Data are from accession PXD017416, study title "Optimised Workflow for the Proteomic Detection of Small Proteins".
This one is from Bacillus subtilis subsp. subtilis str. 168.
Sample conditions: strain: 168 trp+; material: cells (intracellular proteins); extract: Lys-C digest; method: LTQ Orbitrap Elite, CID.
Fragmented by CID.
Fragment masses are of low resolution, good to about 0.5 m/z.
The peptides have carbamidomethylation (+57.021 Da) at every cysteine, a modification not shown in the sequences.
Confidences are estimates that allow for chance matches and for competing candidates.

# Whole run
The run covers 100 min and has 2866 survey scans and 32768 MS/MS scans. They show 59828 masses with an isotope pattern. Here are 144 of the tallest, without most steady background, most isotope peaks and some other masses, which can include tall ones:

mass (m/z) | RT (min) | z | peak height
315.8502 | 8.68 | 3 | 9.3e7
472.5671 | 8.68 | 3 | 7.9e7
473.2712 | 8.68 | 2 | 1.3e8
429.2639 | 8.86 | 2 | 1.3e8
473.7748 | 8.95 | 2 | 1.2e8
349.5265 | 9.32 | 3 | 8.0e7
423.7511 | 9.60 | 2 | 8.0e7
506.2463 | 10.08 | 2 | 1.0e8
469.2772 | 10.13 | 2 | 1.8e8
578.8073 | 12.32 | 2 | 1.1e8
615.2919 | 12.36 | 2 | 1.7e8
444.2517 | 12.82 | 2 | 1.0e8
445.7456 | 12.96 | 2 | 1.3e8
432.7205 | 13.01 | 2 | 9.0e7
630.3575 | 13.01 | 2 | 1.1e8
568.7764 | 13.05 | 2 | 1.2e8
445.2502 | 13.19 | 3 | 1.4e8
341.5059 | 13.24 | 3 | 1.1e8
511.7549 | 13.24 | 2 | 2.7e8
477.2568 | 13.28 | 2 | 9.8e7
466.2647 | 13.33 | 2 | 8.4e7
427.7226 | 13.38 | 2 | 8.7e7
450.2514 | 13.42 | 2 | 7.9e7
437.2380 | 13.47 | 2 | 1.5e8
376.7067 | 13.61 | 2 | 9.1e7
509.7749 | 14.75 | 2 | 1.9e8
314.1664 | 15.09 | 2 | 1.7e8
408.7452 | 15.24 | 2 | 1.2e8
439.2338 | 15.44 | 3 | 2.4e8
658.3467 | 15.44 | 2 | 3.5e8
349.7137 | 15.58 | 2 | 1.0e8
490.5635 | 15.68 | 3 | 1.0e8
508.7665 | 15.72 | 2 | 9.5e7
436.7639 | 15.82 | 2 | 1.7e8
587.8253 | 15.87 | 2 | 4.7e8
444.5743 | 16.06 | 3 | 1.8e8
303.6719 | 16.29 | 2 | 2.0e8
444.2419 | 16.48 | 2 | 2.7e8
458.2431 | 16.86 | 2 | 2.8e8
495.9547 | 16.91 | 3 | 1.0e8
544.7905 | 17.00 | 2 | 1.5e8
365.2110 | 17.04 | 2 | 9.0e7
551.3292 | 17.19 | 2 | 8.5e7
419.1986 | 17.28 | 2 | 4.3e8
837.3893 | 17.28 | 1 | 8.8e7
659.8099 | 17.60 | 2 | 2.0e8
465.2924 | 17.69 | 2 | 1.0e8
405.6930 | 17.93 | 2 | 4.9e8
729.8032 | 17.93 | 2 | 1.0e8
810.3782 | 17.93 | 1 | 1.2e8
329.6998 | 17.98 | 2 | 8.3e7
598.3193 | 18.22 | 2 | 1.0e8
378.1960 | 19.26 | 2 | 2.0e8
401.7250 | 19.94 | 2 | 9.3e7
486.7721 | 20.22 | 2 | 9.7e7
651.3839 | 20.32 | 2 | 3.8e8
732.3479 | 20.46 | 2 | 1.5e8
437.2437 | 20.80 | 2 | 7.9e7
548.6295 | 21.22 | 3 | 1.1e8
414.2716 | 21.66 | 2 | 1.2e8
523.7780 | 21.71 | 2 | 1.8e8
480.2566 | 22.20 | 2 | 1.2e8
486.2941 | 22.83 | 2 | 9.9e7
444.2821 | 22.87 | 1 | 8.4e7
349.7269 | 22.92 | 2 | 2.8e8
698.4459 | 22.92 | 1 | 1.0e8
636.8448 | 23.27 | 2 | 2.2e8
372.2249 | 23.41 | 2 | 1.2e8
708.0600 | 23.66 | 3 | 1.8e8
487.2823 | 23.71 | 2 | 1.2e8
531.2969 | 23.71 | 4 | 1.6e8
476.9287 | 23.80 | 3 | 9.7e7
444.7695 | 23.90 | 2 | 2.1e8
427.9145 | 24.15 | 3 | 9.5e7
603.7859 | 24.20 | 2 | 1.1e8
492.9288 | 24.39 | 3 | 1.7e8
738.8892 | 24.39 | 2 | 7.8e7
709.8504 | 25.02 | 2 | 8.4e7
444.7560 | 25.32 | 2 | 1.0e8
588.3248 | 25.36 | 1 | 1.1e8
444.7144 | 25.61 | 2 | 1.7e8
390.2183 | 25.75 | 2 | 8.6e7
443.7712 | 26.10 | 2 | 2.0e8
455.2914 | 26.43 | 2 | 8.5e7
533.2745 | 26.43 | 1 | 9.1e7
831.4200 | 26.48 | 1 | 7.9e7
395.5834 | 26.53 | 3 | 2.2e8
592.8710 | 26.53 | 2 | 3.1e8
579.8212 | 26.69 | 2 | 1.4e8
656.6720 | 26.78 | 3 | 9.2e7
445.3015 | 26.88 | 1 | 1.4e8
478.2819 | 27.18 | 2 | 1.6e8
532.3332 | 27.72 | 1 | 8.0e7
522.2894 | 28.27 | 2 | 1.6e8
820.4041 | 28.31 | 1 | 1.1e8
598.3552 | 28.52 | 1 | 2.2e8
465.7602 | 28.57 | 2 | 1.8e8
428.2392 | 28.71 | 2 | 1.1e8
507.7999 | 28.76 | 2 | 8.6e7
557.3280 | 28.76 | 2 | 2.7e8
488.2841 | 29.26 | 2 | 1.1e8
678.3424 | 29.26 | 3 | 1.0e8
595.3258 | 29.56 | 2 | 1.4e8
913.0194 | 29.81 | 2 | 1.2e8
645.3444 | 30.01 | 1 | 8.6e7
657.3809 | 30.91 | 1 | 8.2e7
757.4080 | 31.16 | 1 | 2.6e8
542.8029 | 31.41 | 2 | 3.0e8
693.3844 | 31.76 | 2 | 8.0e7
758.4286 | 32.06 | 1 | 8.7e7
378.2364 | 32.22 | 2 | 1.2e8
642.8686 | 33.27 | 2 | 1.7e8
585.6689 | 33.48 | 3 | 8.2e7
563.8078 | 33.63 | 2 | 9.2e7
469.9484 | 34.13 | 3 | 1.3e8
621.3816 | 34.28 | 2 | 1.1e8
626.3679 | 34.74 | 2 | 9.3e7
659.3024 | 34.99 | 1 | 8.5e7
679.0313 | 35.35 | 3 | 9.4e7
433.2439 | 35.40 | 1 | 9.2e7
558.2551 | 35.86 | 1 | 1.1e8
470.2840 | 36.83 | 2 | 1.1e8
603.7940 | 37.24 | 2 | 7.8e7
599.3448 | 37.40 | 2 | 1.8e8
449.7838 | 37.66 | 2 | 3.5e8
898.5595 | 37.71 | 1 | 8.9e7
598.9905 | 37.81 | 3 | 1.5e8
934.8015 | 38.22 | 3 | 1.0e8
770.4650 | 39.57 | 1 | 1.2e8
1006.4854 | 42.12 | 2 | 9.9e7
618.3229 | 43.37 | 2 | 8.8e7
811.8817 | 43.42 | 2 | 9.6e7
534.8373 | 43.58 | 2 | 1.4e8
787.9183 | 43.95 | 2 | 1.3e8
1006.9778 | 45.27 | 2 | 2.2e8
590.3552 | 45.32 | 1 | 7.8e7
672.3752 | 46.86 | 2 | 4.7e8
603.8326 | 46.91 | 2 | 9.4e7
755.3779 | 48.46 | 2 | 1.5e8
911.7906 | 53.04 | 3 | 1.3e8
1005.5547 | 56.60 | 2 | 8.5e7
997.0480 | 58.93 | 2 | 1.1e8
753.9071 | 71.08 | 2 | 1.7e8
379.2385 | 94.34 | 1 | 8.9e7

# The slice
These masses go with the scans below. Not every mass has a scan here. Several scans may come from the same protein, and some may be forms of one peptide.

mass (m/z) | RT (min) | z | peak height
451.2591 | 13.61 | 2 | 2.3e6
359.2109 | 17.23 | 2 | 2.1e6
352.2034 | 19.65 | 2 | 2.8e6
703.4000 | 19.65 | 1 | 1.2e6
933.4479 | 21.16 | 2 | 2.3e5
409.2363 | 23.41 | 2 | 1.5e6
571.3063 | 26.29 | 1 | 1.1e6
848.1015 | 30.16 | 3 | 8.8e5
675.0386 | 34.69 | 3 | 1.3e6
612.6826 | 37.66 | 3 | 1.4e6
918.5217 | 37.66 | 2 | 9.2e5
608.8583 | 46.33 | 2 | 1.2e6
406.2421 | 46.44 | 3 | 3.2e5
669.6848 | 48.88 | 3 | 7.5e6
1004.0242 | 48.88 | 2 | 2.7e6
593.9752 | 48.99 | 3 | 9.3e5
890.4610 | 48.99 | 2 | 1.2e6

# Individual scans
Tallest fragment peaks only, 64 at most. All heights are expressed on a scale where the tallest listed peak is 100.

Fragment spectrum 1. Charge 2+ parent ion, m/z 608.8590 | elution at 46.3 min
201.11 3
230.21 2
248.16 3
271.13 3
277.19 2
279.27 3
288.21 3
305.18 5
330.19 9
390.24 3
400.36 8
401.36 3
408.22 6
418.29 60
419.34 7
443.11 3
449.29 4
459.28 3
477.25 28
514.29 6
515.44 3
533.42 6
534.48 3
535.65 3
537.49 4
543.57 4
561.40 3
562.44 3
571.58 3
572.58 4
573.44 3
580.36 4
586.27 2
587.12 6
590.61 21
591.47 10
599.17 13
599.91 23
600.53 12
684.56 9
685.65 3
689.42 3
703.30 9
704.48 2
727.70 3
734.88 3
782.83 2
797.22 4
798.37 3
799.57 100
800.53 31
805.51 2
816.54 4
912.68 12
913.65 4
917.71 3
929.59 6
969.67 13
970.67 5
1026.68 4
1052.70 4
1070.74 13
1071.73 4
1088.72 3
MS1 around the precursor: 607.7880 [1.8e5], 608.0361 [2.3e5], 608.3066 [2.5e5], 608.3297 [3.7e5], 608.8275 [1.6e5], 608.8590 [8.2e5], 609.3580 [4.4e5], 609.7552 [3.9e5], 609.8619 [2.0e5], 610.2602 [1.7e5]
Explained peaks:
418.29: y4
533.42: y5
816.54: y8
929.59: y9
288.21: b2
571.58: b5
684.56: b6
799.57: b7
912.68: b8
969.67: b9
1070.74: b10
230.21: y2-18
271.13: b2-17
1052.70: b10-18
599.91: precursor-18^2+
419.34: y4 13C
685.65: b6 13C
800.53: b7 13C
913.65: b8 13C
970.67: b9 13C
1071.73: b10 13C
Ranked matches: {"MRILGLDLGTK": 0.99}
From: Putative pre-16S rRNA nuclease (yrrK, O34634)

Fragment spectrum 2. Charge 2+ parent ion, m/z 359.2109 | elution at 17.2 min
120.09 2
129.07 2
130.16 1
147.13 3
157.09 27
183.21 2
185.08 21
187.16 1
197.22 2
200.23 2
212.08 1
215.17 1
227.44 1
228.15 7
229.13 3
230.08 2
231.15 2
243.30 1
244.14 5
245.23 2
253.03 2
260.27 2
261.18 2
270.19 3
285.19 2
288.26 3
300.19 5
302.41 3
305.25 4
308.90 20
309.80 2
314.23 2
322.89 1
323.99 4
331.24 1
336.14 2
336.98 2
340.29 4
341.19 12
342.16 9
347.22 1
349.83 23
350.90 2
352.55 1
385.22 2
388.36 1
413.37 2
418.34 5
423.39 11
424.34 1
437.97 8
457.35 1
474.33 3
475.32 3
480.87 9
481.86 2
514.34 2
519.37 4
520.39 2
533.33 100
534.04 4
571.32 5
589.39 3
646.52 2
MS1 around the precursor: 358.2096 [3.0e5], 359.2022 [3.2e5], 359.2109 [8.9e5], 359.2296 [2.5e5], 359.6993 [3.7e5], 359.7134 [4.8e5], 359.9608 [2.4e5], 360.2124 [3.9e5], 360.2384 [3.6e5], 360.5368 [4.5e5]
Explained peaks:
147.13: y1
305.25: y3
418.34: y4
533.33: y5
646.52: y6
185.08: b2
300.19: b3
571.32: b6
129.07: y1-18
288.26: y3-17
157.09: a2
Ranked matches: {"ALDLASK": 0.45, "ALDGLTK": 0.25}
More than one sequence is compatible with the scan.
From: Phospholipase YtpA (ytpA, O34705), if the peptide is right

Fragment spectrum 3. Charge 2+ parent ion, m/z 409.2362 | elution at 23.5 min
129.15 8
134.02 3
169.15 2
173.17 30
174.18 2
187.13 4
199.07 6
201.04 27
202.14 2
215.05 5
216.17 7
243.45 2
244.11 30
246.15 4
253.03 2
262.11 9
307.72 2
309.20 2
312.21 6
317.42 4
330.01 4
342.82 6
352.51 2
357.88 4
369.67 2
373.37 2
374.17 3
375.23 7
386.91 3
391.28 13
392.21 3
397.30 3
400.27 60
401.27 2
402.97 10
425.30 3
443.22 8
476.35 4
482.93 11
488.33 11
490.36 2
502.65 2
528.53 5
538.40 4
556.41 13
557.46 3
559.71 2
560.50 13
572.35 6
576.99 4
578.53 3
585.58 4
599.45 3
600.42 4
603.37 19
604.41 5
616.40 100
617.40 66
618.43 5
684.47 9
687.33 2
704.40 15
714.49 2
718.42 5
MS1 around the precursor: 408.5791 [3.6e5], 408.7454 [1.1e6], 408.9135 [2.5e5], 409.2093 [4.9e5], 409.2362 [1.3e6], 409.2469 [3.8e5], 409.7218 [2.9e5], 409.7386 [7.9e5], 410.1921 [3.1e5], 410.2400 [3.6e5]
Explained peaks:
134.02: y1
262.11: y2
375.23: y3
488.33: y4
617.40: y5
704.40: y6
201.04: b2
443.22: b4
556.41: b5
684.47: b6
244.11: y2-18
599.45: y5-18
687.33: y6-17
312.21: b3-18
425.30: b4-18
538.40: b5-18
173.17: a2
400.27: precursor-18^2+
557.46: b5 13C
618.43: y5 13C
Ranked matches: {"LSELIKD": 0.99}
From: Putative pre-16S rRNA nuclease (yrrK, O34634)

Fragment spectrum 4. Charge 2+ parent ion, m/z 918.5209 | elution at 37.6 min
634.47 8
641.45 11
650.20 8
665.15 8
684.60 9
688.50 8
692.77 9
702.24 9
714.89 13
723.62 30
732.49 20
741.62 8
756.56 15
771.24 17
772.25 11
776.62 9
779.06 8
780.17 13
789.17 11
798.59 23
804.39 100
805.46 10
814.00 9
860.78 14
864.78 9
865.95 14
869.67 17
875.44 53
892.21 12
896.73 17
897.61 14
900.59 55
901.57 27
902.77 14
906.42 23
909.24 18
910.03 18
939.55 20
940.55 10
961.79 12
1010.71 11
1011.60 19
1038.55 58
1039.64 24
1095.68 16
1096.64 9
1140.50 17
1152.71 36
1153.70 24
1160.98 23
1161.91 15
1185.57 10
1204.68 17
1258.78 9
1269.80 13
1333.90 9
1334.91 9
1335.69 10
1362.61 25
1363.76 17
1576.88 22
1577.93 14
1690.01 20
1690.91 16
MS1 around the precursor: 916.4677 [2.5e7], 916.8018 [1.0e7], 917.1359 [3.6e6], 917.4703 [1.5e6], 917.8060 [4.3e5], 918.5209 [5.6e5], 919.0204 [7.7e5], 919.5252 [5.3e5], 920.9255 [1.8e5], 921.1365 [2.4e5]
Explained peaks:
684.60: y6
741.62: y7
798.59: y8
897.61: y9
939.55: b8
1038.55: b9
1095.68: b10
1152.71: b11
1576.88: b15
1690.01: b16
1258.78: y12-17
940.55: b8 13C
1039.64: b9 13C
1096.64: b10 13C
1153.70: b11 13C
1577.93: b15 13C
1690.91: b16 13C
Ranked matches: {"LFSRGNTYVGGPITLIK": 0.99}
From: Sulfate adenylyltransferase (sat, O34764)

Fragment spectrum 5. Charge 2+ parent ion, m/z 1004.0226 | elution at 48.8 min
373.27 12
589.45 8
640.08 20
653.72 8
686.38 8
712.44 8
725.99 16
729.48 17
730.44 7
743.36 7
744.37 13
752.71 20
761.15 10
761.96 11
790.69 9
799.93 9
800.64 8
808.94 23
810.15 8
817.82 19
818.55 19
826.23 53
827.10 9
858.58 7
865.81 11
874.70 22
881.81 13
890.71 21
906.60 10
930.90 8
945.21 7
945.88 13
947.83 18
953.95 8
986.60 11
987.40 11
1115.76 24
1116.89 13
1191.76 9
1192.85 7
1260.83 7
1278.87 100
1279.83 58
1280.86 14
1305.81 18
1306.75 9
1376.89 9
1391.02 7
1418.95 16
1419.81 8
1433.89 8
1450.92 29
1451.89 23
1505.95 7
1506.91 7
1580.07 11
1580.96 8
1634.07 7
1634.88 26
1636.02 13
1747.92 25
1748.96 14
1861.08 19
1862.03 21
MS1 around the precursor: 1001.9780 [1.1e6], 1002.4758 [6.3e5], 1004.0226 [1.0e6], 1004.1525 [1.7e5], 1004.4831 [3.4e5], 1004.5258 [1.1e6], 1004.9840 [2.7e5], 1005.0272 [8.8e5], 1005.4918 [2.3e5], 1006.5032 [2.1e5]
Explained peaks:
373.27: y3
589.45: y5
858.58: y7
945.88: y8
1115.76: y10
1278.87: y11
640.08: y11^2+
1450.92: y13
725.99: y13^2+
1580.07: y14
790.69: y14^2+
826.23: y15^2+
890.71: y16^2+
947.83: y17^2+
729.48: b7
1305.81: b12
653.72: b12^2+
1418.95: b13
1505.95: b14
1634.88: b15
1747.92: b16
874.70: b16^2+
1861.08: b17
1260.83: y11-18
1376.89: y12-17
1433.89: y13-17
1634.07: y15-17
712.44: b7-17
730.44: b7 13C
1116.89: y10 13C
1279.83: y11 13C
1306.75: b12 13C
1419.81: b13 13C
1451.89: y13 13C
1506.91: b14 13C
1580.96: y14 13C
1636.02: b15 13C
1748.96: b16 13C
1862.03: b17 13C
Ranked matches: {"INEAEGDYGLSRLSELIK": 0.99}
From: Putative pre-16S rRNA nuclease (yrrK, O34634)

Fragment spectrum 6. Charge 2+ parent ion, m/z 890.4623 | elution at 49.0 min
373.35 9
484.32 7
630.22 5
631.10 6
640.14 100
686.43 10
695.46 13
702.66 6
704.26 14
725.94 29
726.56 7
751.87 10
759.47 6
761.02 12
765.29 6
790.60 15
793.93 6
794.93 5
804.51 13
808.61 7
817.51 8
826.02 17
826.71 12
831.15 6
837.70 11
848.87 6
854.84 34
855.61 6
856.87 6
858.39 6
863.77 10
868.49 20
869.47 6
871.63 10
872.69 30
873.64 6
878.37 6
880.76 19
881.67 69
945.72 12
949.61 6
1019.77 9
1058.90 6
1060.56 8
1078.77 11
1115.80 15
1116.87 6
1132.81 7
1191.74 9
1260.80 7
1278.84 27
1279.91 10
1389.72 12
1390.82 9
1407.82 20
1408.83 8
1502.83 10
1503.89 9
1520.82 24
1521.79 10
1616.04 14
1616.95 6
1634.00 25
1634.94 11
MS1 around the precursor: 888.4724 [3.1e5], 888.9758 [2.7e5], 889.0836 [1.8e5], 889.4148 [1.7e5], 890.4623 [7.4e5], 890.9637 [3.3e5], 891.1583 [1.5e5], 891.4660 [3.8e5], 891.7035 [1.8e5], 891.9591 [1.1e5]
Compared with scan 5, this peptide measures about 227.12 Da lighter. Recurring here: that scan's y3, y8, y10, y11, y14^2+ and y15^2+. Shifted by that mass, divided by the ion's charge: that scan's b12 to 1078.77 (b10 here), b13 to 1191.74 (b11 here), b15 to 1407.82 (b13 here), b16 to 1520.82 (b14 here), b16^2+ to 761.02 (b14^2+ here).
Explained peaks:
373.35: y3
702.66: y6
945.72: y8
1058.90: y9
1115.80: y10
1278.84: y11
790.60: y14^2+
826.02: y15^2+
1078.77: b10
1191.74: b11
1407.82: b13
1520.82: b14
761.02: b14^2+
484.32: b5-18
817.51: b8-18
1060.56: b10-18
1389.72: b13-18
1502.83: b14-18
640.14: y11^2+ or b12^2+
1634.00: b15 or y15-17
881.67: precursor-18^2+
1116.87: y10 13C
1279.91: y11 13C
1390.82: b13-18 13C
1408.83: b13 13C
1503.89: b14-18 13C
1521.79: b14 13C
Ranked matches: {"EAEGDYGLSRLSELIK": 0.99}
From: Putative pre-16S rRNA nuclease (yrrK, O34634)

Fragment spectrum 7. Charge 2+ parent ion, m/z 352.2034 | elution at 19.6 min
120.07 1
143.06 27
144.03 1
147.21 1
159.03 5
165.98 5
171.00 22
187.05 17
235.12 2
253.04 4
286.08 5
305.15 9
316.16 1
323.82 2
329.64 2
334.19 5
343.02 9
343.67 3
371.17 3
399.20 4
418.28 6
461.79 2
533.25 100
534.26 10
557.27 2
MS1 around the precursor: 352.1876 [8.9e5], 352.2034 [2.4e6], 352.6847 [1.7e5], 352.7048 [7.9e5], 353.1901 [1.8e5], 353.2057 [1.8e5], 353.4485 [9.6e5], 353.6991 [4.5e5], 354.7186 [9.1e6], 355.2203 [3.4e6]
Relative to scan 1, the neutral mass is about 513.31 Da lighter. The peaks in common include scan 1's y4 and y5. Shifted by that mass: scan 1's b6 to 171.00 (b2 here), b7 to 286.08 (b3 here), b8 to 399.20 (b4 here), b10 to 557.27 (b6 here).
Explained peaks:
305.15: y3
418.28: y4
533.25: y5
323.82: y6^2+
171.00: b2
286.08: b3
399.20: b4
557.27: b6
143.06: a2
371.17: a4
343.02: precursor-18^2+
534.26: y5 13C
Ranked matches: {"GLDLGTK": 0.99}
From: Putative pre-16S rRNA nuclease (yrrK, O34634)

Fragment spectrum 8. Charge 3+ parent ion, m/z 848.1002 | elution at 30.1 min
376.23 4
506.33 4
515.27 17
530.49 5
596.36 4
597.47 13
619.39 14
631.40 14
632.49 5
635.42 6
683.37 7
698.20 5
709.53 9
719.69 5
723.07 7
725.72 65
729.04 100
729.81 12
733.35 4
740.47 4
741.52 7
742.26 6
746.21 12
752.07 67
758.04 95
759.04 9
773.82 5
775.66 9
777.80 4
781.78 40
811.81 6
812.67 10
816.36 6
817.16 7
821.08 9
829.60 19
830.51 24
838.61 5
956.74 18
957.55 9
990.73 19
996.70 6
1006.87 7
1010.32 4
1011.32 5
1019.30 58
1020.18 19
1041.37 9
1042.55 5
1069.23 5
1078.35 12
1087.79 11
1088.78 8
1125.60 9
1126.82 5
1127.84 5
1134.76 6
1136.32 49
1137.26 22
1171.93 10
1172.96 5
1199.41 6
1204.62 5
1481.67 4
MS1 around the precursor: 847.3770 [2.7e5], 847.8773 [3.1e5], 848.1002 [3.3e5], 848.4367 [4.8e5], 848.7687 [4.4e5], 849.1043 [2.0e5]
Explained peaks:
631.40: y6
746.21: y7
1125.60: y10
990.73: y18^2+
1019.30: y19^2+
1087.79: y20^2+
725.72: y20^3+
1136.32: y21^2+
758.04: y21^3+
1171.93: y22^2+
781.78: y22^3+
506.33: b5
709.53: b14^2+
773.82: b15^2+
956.74: b18^2+
1078.35: b21^2+
1134.76: b22^2+
816.36: b9-18
515.27: y5-17 or b11-18^2+
632.49: y6 13C
Ranked matches: {"SLAPHGGTLVNRVDESYDVSGIQK": 0.99}
From: Sulfate adenylyltransferase (sat, O34764)

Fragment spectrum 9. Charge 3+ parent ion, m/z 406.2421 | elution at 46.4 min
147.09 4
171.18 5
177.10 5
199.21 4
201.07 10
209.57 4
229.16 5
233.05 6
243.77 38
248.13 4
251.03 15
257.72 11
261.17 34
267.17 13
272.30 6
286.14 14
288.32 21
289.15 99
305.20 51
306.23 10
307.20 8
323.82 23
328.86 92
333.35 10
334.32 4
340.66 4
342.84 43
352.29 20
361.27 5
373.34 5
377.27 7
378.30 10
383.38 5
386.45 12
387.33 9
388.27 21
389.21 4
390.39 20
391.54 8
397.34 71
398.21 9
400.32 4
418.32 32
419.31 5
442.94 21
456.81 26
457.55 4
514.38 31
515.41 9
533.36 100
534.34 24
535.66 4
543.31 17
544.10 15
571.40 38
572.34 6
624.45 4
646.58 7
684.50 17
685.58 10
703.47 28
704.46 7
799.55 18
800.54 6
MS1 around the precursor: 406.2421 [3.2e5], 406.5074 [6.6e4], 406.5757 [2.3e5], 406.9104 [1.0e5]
Same neutral mass as scan 1, in a different charge state and at about the same time. Recurring here: that scan's b5, b6, b7, y4 and y5.
Explained peaks:
147.09: y1
248.13: y2
305.20: y3
418.32: y4
533.36: y5
267.17: y5^2+
646.58: y6
323.82: y6^2+
703.47: y7
352.29: y7^2+
543.31: y10^2+
514.38: b4
257.72: b4^2+
571.40: b5
286.14: b5^2+
684.50: b6
342.84: b6^2+
799.55: b7
373.34: a3
419.31: y4 13C
515.41: b4 13C
534.34: y5 13C
572.34: b5 13C
685.58: b6 13C
704.46: y7 13C
800.54: b7 13C
Ranked matches: {"MRILGLDLGTK": 0.99}
From: Putative pre-16S rRNA nuclease (yrrK, O34634)

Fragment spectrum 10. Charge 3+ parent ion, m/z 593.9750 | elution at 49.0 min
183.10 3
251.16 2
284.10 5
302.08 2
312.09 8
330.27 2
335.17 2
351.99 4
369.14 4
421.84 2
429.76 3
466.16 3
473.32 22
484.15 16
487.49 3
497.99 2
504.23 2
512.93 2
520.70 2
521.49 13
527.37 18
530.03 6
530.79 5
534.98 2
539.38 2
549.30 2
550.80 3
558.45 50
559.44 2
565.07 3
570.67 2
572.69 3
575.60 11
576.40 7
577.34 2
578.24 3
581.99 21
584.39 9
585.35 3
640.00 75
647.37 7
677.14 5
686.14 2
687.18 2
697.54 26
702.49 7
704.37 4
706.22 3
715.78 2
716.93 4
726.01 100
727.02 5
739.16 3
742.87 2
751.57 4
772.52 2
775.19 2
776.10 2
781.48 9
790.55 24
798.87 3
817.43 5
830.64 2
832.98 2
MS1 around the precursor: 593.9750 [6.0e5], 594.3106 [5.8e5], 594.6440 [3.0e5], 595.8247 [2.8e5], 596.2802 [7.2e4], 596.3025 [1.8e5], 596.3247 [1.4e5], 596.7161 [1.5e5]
Explained peaks:
702.49: y6
473.32: y8^2+
530.03: y9^2+
558.45: y10^2+
697.54: y12^2+
726.01: y13^2+
790.55: y14^2+
527.37: y14^3+
330.27: b3
781.48: y14-18^2+
183.10: b2-18
312.09: b3-18
369.14: b4-18
484.15: b5-18
640.00: y11^2+ or b12^2+
Ranked matches: {"EAEGDYGLSRLSELIK": 0.99}
From: Putative pre-16S rRNA nuclease (yrrK, O34634)

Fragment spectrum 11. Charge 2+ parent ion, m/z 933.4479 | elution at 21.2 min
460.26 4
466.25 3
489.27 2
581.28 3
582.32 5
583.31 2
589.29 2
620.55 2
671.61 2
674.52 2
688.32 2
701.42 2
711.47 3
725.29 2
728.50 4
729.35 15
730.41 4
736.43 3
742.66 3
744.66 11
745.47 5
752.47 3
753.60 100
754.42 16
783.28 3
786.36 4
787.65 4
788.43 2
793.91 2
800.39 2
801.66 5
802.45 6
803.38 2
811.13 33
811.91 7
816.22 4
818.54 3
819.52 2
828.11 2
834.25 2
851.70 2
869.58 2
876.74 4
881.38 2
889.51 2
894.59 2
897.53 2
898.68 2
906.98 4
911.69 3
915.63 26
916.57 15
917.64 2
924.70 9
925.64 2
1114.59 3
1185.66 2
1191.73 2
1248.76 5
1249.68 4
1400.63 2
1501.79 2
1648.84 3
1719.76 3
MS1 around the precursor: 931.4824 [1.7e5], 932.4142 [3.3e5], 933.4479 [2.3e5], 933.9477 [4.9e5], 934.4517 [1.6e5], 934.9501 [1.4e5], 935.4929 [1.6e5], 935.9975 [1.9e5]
Explained peaks:
466.25: y4
752.47: y7
881.38: y8
1191.73: y11
1248.76: y12
674.52: y13^2+
753.60: y15^2+
811.13: y16^2+
876.74: y17^2+
1114.59: b11
1185.66: b12
1400.63: b14
1501.79: b15
1648.84: b16
1719.76: b17
744.66: y15-18^2+ or a8
924.70: precursor-18^2+
1249.68: y12 13C
Ranked matches: {"NMN(deam)GTVGPRGEASQTFAK": 0.95}
From: Putative pre-16S rRNA nuclease (yrrK, O34634)

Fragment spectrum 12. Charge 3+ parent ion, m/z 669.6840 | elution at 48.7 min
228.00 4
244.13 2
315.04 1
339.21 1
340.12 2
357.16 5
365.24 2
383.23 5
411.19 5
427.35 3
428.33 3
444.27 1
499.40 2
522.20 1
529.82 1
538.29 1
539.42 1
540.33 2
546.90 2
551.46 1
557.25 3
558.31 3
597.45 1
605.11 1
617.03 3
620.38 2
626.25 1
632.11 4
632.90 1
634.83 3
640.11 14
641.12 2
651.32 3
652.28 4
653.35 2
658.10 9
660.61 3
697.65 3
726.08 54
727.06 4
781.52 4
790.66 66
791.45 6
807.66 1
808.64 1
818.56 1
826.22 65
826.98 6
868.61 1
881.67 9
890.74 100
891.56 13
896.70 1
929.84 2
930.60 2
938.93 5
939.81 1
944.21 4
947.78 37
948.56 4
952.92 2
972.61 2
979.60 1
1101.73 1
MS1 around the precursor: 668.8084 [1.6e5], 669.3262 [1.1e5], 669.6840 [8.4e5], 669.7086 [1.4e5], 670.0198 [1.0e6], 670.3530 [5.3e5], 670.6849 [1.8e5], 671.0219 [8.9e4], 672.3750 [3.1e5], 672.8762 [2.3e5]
Same neutral mass as scan 5, in a different charge state and at about the same time. The peaks in common include that scan's y11^2+, y13^2+, y14^2+, y15^2+, y16^2+ and y17^2+.
Explained peaks:
558.31: y10^2+
640.11: y11^2+
697.65: y12^2+
726.08: y13^2+
790.66: y14^2+
826.22: y15^2+
890.74: y16^2+
947.78: y17^2+
228.00: b2
357.16: b3
428.33: b4
557.25: b5
781.52: y14-18^2+
881.67: y16-18^2+
411.19: b4-17
540.33: b5-17
Ranked matches: {"INEAEGDYGLSRLSELIK": 0.99}
From: Putative pre-16S rRNA nuclease (yrrK, O34634)

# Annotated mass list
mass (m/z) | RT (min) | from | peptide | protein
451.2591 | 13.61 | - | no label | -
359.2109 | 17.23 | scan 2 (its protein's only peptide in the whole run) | ALDLASK (only a guess) | ytpA, if the peptide is right (rests on one peptide)
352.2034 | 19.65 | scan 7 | GLDLGTK | yrrK
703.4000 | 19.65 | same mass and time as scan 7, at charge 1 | GLDLGTK | yrrK
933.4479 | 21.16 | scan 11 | NMN(deam)GTVGPRGEASQTFAK | yrrK
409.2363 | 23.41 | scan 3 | LSELIKD | yrrK
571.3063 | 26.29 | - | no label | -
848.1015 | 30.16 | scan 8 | SLAPHGGTLVNRVDESYDVSGIQK | sat
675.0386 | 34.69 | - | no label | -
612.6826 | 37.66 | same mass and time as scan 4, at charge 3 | LFSRGNTYVGGPITLIK | sat
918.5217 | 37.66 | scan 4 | LFSRGNTYVGGPITLIK | sat
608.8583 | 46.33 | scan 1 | MRILGLDLGTK | yrrK
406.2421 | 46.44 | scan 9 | MRILGLDLGTK | yrrK
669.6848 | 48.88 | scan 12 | INEAEGDYGLSRLSELIK | yrrK
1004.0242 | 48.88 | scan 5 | INEAEGDYGLSRLSELIK | yrrK
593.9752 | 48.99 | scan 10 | EAEGDYGLSRLSELIK | yrrK
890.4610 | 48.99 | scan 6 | EAEGDYGLSRLSELIK | yrrK

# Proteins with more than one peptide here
- Scans 1, 3, 5, 6, 7, 9, 10, 11 and 12: 6 peptides of Putative pre-16S rRNA nuclease (yrrK, O34634). These scans cover residues 1-11, 33-51 and 64-81 of its 138 residues.
- Scans 4 and 8: 2 peptides of Sulfate adenylyltransferase (sat, O34764). These scans cover residues 2-25 and 137-153 of its 382 residues.